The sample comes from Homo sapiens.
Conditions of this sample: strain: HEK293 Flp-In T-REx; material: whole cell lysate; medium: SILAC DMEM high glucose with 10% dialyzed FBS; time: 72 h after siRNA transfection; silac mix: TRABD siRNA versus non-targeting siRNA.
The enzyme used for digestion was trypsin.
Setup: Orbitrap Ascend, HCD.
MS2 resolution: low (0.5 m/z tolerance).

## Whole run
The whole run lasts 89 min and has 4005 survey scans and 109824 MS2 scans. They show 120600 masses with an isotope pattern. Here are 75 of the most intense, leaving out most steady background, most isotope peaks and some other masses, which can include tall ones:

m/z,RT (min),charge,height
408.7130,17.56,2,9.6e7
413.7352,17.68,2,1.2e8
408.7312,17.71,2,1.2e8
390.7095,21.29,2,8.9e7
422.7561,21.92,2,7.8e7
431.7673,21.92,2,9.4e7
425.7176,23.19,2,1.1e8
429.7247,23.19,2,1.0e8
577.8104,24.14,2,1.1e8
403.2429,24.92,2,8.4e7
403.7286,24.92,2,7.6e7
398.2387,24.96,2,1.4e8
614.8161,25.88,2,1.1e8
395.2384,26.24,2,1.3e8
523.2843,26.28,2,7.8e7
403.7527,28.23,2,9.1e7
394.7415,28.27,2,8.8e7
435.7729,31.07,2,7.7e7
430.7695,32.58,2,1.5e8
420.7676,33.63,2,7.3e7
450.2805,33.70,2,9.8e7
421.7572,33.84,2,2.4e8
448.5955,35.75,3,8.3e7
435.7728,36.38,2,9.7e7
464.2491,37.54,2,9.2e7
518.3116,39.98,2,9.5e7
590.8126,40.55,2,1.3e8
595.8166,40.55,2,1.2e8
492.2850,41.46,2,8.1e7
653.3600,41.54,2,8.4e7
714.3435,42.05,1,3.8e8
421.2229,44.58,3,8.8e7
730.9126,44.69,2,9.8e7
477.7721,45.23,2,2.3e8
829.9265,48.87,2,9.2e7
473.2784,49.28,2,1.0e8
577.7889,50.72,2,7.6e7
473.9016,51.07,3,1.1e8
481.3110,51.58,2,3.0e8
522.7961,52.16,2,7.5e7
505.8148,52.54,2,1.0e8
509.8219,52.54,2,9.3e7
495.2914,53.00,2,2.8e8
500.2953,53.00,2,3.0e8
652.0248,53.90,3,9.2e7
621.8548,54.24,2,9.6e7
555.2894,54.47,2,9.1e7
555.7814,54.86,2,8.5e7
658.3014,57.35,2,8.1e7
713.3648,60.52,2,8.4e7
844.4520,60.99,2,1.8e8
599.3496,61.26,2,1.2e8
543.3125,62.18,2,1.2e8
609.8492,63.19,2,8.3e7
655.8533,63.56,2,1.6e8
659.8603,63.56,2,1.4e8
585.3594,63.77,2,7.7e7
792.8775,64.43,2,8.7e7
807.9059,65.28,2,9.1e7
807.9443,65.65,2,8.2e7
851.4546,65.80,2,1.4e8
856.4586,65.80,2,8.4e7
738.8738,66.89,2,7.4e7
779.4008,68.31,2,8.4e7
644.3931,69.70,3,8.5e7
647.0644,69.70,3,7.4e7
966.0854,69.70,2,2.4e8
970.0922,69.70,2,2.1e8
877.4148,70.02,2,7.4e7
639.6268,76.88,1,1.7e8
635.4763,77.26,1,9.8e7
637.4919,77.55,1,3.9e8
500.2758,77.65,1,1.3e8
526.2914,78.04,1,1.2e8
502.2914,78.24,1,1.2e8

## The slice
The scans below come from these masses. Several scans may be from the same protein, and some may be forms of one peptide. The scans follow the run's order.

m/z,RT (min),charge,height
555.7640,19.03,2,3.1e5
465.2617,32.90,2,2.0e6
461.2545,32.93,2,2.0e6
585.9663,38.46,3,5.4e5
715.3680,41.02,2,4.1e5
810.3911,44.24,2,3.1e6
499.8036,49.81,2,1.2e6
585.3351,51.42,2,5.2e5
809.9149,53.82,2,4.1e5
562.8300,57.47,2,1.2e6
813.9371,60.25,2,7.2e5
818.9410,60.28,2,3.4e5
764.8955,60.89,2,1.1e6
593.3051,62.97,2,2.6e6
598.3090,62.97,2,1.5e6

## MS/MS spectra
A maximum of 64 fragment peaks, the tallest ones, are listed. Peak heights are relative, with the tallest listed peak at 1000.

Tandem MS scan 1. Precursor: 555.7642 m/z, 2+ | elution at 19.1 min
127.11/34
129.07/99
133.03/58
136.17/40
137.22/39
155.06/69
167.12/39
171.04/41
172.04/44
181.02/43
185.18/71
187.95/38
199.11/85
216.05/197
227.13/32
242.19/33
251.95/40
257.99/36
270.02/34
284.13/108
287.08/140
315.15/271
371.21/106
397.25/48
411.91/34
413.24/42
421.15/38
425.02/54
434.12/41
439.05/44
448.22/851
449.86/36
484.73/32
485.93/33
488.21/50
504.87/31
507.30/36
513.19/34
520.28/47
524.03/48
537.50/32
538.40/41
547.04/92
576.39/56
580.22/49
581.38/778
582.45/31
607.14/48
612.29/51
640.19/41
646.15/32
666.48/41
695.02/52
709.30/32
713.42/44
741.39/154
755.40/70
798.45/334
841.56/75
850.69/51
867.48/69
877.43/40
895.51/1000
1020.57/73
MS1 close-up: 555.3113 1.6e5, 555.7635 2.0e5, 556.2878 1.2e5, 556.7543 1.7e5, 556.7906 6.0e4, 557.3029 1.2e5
Fragment matches:
- 167.12: y1-H2O
- 185.18: y1
- 199.11: b2-NH3
- 216.05: b2
- 284.13: y2
- 371.21: y6 2+
- 413.24: y3
- 448.22: y8 2+
- 513.19: b5-NH3
- 547.04: parent-H2O 2+
- 581.38: y5
- 582.45: y5 13C
- 741.39: y6
- 798.45: y7
- 877.43: y8-H2O
- 895.51: y8
Best candidate: TNPGC(cam)PAEVR(+10) [0.99]

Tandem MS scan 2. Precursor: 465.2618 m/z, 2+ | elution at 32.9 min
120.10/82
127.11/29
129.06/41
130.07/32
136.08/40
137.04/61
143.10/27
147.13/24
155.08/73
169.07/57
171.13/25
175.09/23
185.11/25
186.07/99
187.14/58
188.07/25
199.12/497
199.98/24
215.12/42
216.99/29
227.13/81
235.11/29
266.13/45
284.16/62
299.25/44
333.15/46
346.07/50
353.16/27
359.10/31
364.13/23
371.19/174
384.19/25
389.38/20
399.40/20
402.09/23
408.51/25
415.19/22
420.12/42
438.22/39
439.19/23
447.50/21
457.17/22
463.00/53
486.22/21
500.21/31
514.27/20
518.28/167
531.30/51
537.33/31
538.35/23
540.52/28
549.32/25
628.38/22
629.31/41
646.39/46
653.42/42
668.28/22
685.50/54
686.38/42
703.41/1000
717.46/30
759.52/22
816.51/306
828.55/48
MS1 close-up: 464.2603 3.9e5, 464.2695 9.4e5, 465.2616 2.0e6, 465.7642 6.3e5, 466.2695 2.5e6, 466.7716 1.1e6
Fragment matches:
- 120.10: imm F
- 155.08: y1
- 199.12: a2
- 227.13: b2
- 353.16: y3-H2O
- 371.19: y3
- 518.28: y4
- 531.30: a5
- 703.41: y6
- 816.51: y7
Best candidate: LLGQFSEK(+8) [0.99]

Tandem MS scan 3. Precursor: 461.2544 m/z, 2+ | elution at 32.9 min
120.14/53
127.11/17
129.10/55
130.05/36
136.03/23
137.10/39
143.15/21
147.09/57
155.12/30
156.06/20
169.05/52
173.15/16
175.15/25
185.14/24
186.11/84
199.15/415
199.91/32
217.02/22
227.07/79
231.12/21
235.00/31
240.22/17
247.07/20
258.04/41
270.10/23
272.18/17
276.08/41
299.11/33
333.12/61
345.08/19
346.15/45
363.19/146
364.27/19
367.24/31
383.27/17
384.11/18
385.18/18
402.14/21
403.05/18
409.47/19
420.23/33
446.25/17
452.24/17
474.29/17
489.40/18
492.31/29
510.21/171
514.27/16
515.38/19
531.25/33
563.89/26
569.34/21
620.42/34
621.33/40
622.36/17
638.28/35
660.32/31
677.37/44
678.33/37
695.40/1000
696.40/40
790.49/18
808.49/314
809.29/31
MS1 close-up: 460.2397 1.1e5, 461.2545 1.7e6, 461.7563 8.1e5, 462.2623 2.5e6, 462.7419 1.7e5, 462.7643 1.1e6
Compared with scan 2, the neutral mass is about 8.01 Da lighter. The peaks in common include that scan's b2. Moved by the same mass: scan 2's y1 to 147.09, y3 to 363.19, y4 to 510.21, y6 to 695.40, y7 to 808.49.
Fragment matches:
- 120.14: imm F
- 129.10: y1-H2O
- 147.09: y1
- 199.15: a2
- 227.07: b2
- 276.08: y2
- 346.15: y3-NH3
- 363.19: y3
- 364.27: y3 13C
- 492.31: y4-H2O
- 510.21: y4
- 621.33: y5-NH3
- 622.36: y5-NH3 13C
- 638.28: y5
- 677.37: y6-H2O
- 695.40: y6
- 696.40: y6 13C
- 808.49: y7
- 809.29: y7 13C
Best candidate: LLGQFSEK [0.99]

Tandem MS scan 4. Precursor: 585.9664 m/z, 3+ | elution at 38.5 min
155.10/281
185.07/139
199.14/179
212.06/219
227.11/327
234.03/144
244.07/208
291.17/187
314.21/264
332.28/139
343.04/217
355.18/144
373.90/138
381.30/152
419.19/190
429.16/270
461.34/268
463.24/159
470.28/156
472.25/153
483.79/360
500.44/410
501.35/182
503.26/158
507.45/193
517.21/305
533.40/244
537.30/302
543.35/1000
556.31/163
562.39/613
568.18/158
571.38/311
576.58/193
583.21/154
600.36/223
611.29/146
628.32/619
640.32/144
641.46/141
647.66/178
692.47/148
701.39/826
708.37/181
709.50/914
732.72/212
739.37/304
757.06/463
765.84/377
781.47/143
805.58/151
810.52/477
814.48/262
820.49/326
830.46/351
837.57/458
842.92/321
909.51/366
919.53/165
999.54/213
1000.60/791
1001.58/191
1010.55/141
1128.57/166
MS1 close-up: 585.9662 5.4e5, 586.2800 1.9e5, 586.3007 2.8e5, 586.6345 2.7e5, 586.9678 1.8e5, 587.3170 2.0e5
Fragment matches:
- 155.10: y1
- 291.17: y2
- 355.18: b4
- 461.34: y4
- 543.35: y14 3+
- 562.39: y5
- 600.36: y10 2+
- 628.32: b7
- 692.47: y6-NH3 or y12-H2O 2+
- 701.39: y12 2+
- 709.50: y6
- 765.84: y13 2+
- 805.58: y14-H2O 2+
- 814.48: y14 2+
- 820.49: y7-NH3
- 837.57: y7
- 842.92: y15 2+
- 919.53: b9
- 1000.60: y8
- 1001.58: y8 13C
- 1128.57: y9
Best candidate: AGPESDAQYQFTGIK(+8)K(+8) [0.99]

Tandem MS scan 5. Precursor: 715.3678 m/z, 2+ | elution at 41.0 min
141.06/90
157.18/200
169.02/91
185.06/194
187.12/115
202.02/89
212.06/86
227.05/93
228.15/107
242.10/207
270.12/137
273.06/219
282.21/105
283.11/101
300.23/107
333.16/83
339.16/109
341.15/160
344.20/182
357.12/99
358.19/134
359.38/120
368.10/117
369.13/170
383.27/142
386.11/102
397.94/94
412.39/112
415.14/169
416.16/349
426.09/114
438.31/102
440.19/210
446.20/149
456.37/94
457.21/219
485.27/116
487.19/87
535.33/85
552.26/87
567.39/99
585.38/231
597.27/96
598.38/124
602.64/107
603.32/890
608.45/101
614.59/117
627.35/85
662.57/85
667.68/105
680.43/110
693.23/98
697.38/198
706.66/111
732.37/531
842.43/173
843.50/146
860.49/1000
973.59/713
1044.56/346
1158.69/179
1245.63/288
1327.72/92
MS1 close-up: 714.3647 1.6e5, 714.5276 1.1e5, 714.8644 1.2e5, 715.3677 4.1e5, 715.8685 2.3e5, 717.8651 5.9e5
Fragment matches:
- 157.18: a2
- 185.06: y1 or b2
- 358.19: a4
- 369.13: b4-NH3
- 386.11: b4
- 440.19: b5-NH3
- 457.21: b5
- 552.26: b6-H2O
- 603.32: y5
- 680.43: b7-H2O
- 706.66: parent-H2O 2+
- 732.37: y6
- 842.43: y7-H2O
- 860.49: y7
- 973.59: y8
- 1044.56: y9
- 1158.69: y10
- 1245.63: y11 or b12
Best candidate: LASNALQEPSSFR(+10) [0.99]

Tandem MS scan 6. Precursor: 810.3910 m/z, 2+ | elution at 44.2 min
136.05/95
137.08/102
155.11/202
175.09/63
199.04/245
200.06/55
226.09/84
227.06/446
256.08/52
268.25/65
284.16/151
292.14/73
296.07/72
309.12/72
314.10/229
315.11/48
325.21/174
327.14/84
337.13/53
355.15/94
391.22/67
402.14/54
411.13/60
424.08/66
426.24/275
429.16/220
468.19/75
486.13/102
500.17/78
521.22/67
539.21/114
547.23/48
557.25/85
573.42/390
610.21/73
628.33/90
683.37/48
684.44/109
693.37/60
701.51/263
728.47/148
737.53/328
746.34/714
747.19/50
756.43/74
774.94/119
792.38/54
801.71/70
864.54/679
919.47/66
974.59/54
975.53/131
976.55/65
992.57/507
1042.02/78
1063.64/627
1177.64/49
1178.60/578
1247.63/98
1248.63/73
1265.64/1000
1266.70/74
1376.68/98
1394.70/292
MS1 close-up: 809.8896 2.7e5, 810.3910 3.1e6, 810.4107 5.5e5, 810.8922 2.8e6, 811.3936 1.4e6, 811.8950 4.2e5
Relative to scan 4, this peptide measures about 136.11 Da lighter. Shared peaks include that scan's b4, b7, b9 and y1. Moved by the same mass: that scan's y4 to 325.21 (y3 here), y5 to 426.24 (y4 here), y6 to 573.42 (y5 here), y7 to 701.51 (y6 here), y8 to 864.54 (y7 here).
Fragment matches:
- 136.05: imm Y
- 137.08: y1-H2O
- 155.11: y1
- 226.09: b3
- 268.25: y2
- 325.21: y3
- 327.14: a4
- 337.13: b4-H2O
- 355.15: b4
- 426.24: y4
- 539.21: b6-H2O
- 557.25: b6
- 573.42: y5
- 610.21: b7-H2O
- 628.33: b7
- 683.37: y6-H2O
- 684.44: y6-NH3
- 701.51: y6
- 737.53: y13-H2O 2+
- 746.34: y13 2+
- 756.43: b8
- 774.94: y14 2+
- 864.54: y7
- 919.47: b9
- 974.59: y8-H2O
- 975.53: y8-NH3
- 976.55: y8-NH3 13C
- 992.57: y8
- 1063.64: y9
- 1177.64: b11-NH3
- 1178.60: y10
- 1247.63: y11-H2O
- 1265.64: y11
- 1266.70: y11 13C
- 1376.68: y12-H2O
- 1394.70: y12
Best candidate: AGPESDAQYQFTGIK(+8) [0.99]

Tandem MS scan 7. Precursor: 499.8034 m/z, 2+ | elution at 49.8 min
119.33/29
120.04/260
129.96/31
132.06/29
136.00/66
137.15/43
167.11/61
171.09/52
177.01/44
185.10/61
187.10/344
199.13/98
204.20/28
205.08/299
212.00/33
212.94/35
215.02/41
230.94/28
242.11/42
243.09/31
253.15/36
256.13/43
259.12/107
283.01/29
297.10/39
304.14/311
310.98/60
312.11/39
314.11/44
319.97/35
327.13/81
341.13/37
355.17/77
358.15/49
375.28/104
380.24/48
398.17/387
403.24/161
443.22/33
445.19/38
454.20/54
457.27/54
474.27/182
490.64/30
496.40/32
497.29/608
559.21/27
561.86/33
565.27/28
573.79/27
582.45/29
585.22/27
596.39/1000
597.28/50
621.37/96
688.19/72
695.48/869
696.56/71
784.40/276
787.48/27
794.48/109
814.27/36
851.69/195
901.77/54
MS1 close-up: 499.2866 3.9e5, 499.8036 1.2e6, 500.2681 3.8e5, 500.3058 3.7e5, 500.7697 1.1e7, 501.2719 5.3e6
Fragment matches:
- 167.11: y1-H2O
- 177.01: a2
- 185.10: y1
- 187.10: b2-H2O
- 205.08: b2
- 242.11: y2
- 304.14: b3
- 341.13: y3
- 375.28: a4
- 380.24: y4-H2O
- 398.17: y4
- 403.24: b4
- 474.27: a5
- 497.29: y5
- 596.39: y6
- 597.28: y6 13C
- 695.48: y7
- 696.56: y7 13C
- 794.48: y8
- 851.69: y9
Best candidate: FGVVVVGVGR(+10) [0.99]

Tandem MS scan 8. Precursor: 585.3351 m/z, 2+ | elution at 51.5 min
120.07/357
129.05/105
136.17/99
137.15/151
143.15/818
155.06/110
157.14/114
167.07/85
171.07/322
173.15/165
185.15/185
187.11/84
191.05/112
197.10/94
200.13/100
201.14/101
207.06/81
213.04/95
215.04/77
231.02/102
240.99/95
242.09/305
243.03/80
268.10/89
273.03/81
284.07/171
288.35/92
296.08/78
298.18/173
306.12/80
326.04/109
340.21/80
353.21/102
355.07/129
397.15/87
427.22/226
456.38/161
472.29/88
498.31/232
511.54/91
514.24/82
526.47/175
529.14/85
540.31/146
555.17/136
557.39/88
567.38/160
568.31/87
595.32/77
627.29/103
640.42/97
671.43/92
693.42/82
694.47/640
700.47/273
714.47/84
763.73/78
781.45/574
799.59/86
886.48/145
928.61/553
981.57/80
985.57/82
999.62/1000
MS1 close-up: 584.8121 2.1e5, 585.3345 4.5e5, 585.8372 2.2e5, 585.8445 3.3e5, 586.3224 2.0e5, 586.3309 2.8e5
Fragment matches:
- 120.07: imm F
- 137.15: y1-H2O
- 143.15: a2
- 155.06: y1
- 171.07: b2
- 242.09: b3
- 268.10: y2
- 397.15: y3
- 498.31: y4
- 694.47: y6
- 781.45: y7
- 928.61: y8
- 981.57: y9-H2O
- 999.62: y9
Best candidate: AVAFSPVTELK(+8) [0.99]

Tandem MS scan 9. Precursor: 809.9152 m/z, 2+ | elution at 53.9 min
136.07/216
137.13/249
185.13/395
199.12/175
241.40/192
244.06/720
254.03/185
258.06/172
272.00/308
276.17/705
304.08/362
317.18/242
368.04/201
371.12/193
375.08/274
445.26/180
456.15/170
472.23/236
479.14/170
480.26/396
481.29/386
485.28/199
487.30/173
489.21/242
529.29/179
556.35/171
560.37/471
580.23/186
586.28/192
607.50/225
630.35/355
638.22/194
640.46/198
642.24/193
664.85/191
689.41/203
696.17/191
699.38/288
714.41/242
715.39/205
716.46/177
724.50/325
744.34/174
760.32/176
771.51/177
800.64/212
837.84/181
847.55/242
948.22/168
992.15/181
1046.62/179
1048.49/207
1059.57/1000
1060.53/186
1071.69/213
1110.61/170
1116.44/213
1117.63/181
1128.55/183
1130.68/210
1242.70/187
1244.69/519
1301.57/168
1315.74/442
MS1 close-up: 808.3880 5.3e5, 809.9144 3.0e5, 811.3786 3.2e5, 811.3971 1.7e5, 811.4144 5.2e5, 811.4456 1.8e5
Fragment matches:
- 276.17: a2
- 304.08: b2
- 317.18: y3
- 375.08: b3
- 472.23: b4-NH3
- 489.21: b4
- 529.29: y5
- 560.37: b5
- 640.46: b6-NH3
- 689.41: y6
- 760.32: y7
- 847.55: y8
- 1059.57: y10
- 1060.53: y10 13C
- 1130.68: y11
- 1244.69: y12
- 1315.74: y13
Best candidate: (cam)-VFANAPDSAC(cam)VIGLK [0.60]

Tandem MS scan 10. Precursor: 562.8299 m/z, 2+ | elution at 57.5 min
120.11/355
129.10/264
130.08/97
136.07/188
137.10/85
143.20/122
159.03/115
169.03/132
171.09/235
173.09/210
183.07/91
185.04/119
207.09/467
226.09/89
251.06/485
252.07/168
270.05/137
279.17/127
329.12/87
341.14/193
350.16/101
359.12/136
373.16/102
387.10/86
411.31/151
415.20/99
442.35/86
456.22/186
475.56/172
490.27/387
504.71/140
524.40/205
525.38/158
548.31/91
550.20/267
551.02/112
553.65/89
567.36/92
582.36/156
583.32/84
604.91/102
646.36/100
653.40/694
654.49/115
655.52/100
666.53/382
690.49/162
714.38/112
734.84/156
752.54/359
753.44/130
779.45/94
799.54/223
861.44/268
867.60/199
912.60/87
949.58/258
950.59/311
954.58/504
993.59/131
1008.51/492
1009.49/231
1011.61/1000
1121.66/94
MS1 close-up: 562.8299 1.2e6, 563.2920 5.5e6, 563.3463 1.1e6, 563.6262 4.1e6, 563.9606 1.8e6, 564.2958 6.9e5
Fragment matches:
- 143.20: a2
- 171.09: b2
- 185.04: y1
- 373.16: b4
- 411.31: y3
- 524.40: y4
- 653.40: y5
- 654.49: y5 13C
- 714.38: b7
- 752.54: y6
- 753.44: y6 13C
- 867.60: y7
- 912.60: a9
- 954.58: y8
- 993.59: y9-H2O
- 1011.61: y9
Best candidate: IGSDVELLLR(+10) [0.99]

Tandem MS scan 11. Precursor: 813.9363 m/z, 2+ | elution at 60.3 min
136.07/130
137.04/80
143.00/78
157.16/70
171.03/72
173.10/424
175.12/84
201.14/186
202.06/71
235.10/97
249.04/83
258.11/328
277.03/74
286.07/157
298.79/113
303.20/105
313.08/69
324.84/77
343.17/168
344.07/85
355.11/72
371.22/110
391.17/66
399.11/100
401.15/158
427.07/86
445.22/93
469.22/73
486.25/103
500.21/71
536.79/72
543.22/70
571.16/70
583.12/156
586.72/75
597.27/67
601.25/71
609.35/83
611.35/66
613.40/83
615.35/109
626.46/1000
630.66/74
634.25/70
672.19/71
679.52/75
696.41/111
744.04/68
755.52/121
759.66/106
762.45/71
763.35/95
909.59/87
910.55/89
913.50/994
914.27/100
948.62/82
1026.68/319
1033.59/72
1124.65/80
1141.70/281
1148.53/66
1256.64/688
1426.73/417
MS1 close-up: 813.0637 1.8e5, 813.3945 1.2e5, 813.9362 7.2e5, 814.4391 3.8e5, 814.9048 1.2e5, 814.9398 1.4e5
Fragment matches:
- 157.16: y1-H2O
- 173.10: a2
- 175.12: y1
- 201.14: b2
- 258.11: b3
- 286.07: y2-NH3
- 303.20: y2
- 343.17: a4
- 371.22: b4
- 469.22: b5-NH3
- 486.25: b5
- 601.25: b6
- 609.35: y5-NH3
- 626.46: y5
- 696.41: b7-H2O
- 755.52: y6
- 763.35: y14 2+
- 913.50: y8
- 1026.68: y9
- 1124.65: y10-NH3
- 1141.70: y10
- 1256.64: y11
- 1426.73: y13
Best candidate: TVGIDDLTGEPLIQR [0.99]

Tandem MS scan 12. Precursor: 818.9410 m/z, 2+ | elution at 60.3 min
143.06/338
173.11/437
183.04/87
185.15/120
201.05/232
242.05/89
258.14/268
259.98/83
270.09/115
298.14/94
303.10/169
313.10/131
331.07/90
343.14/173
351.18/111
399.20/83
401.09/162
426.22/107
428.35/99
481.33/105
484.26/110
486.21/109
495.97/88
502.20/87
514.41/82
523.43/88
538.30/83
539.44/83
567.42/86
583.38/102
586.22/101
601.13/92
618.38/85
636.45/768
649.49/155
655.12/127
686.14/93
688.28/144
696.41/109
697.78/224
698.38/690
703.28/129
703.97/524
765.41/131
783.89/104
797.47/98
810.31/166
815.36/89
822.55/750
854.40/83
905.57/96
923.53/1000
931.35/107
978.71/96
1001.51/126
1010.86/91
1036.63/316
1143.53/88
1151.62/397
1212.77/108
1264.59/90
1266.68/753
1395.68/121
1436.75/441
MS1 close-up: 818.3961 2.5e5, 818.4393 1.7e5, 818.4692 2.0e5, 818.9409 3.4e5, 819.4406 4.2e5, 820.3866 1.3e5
Relative to scan 11, the neutral mass is about 10.01 Da heavier. Shared peaks include that scan's b2, b3 and b5. Shifted by that mass: that scan's y1 to 185.15, y2 to 313.10, y5 to 636.45, y6 to 765.41, y8 to 923.53.
Fragment matches:
- 173.11: a2
- 183.04: b2-H2O
- 185.15: y1
- 201.05: b2
- 258.14: b3
- 313.10: y2
- 343.14: a4
- 426.22: y3
- 486.21: b5
- 618.38: y5-H2O
- 636.45: y5
- 696.41: b7-H2O
- 765.41: y6
- 797.47: b8-H2O
- 815.36: b8
- 822.55: y7
- 854.40: b9-H2O
- 923.53: y8
- 1001.51: b10
- 1036.63: y9
- 1151.62: y10
- 1266.68: y11
- 1436.75: y13
Best candidate: TVGIDDLTGEPLIQR(+10) [0.99]

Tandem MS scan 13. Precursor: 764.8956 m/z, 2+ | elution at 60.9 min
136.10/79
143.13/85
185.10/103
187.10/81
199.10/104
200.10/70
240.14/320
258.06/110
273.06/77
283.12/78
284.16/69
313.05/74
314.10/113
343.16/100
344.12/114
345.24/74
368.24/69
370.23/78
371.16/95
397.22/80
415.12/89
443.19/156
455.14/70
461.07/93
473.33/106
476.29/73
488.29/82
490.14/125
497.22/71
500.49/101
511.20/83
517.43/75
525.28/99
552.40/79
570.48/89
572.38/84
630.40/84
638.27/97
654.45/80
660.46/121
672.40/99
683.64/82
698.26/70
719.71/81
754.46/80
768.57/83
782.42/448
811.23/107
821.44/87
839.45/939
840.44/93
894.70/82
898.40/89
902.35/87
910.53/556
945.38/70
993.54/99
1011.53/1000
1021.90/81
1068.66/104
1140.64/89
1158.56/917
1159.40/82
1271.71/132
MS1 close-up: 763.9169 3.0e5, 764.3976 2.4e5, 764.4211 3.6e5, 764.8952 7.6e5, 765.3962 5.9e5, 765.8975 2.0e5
Fragment matches:
- 185.10: y1
- 240.14: b3-H2O
- 258.06: b3
- 314.10: y2
- 343.16: a4
- 371.16: b4
- 443.19: y3
- 497.22: y9-H2O 2+
- 572.38: y4
- 672.40: b7-H2O
- 782.42: y6
- 821.44: y7-H2O
- 839.45: y7
- 840.44: y7 13C
- 910.53: y8
- 1011.53: y9
- 1068.66: b11-H2O
- 1158.56: y10
- 1159.40: y10 13C
- 1271.71: y11
Best candidate: GSLLFTAGPLEEER(+10) [0.99]

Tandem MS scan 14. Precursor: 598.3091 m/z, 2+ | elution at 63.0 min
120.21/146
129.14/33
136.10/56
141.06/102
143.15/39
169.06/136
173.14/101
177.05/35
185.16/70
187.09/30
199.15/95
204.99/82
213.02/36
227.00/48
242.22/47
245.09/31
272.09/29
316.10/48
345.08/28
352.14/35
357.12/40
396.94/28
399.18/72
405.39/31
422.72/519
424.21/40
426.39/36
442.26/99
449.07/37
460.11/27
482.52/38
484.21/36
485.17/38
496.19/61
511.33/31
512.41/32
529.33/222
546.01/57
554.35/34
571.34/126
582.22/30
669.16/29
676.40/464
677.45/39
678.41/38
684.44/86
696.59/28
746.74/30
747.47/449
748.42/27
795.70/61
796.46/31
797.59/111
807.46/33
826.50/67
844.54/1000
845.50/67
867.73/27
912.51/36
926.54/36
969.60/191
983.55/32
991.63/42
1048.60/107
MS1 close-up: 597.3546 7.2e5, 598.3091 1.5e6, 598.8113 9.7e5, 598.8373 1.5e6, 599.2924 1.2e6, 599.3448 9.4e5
Fragment matches:
- 177.05: a2
- 185.16: y1
- 187.09: b2-H2O
- 204.99: b2
- 272.09: y2
- 352.14: b3
- 422.72: y8 2+
- 424.21: y4-H2O
- 442.26: y4
- 511.33: y5-H2O
- 529.33: y5
- 676.40: y6
- 677.45: y6 13C
- 747.47: y7
- 748.42: y7 13C
- 826.50: y8-H2O
- 844.54: y8
- 845.50: y8 13C
- 983.55: a10
- 991.63: y9
- 1048.60: y10
Best candidate: FGFPAFSGISR(+10) [0.99]

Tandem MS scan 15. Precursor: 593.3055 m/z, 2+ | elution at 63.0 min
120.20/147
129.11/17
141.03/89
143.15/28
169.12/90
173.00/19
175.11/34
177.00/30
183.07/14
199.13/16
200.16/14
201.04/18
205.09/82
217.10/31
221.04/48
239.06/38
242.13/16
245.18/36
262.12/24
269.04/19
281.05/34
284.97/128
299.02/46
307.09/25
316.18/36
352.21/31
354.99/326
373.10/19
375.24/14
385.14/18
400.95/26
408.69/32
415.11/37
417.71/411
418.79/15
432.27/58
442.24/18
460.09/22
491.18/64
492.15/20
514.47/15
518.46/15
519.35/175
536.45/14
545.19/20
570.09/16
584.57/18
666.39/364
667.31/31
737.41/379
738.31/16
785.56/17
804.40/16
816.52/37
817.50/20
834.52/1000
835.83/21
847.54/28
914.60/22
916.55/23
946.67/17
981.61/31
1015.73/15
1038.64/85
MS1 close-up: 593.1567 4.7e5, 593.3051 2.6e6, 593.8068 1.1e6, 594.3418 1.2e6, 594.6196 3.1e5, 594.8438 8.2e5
Compared with scan 14, this peptide measures about 10.01 Da lighter. The peaks in common include that scan's b2 and b3. Moved by the same mass: scan 14's y1 to 175.11, y2 to 262.12, y4 to 432.27, y5 to 519.35, y6 to 666.39.
Fragment matches:
- 175.11: y1
- 177.00: a2
- 205.09: b2
- 245.18: y2-NH3
- 262.12: y2
- 352.21: b3
- 375.24: y3
- 417.71: y8 2+
- 432.27: y4
- 519.35: y5
- 666.39: y6
- 667.31: b6
- 737.41: y7
- 738.31: y7 13C
- 816.52: y8-H2O
- 834.52: y8
- 981.61: y9
- 1038.64: y10
Best candidate: FGFPAFSGISR [0.99]

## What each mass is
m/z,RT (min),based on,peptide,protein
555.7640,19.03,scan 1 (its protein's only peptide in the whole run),TNPGC(cam)PAEVR(+10),CTR9 (rests on one peptide)
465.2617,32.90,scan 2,LLGQFSEK(+8),BLVRA
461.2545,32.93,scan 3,LLGQFSEK,BLVRA
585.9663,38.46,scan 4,AGPESDAQYQFTGIK(+8)K(+8),ATP5MK
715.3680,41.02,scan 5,LASNALQEPSSFR(+10),YTHDC2
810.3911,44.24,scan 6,AGPESDAQYQFTGIK(+8),ATP5MK
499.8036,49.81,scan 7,FGVVVVGVGR(+10),BLVRA
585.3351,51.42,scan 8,AVAFSPVTELK(+8),PFKL
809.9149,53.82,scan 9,(cam)-VFANAPDSAC(cam)VIGLK (uncertain),"PFKL, if the peptide is right"
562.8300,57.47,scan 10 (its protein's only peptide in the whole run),IGSDVELLLR(+10),LYRM7 (rests on one peptide)
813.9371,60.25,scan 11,TVGIDDLTGEPLIQR,AK3
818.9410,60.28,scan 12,TVGIDDLTGEPLIQR(+10),AK3
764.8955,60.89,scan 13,GSLLFTAGPLEEER(+10),BLVRA
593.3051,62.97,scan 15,FGFPAFSGISR,BLVRA
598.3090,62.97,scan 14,FGFPAFSGISR(+10),BLVRA

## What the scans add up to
- Scans 2, 3, 7, 13, 14 and 15: 4 peptides of Biliverdin reductase A (BLVRA, P53004). These scans cover residues 9-18, 148-172 and 262-269 of its 296 residues.
- Scans 4 and 6: 2 peptides of ATP synthase F(0) complex subunit k, mitochondrial (ATP5MK, Q96IX5). These scans cover residues 2-17 of its 58 residues.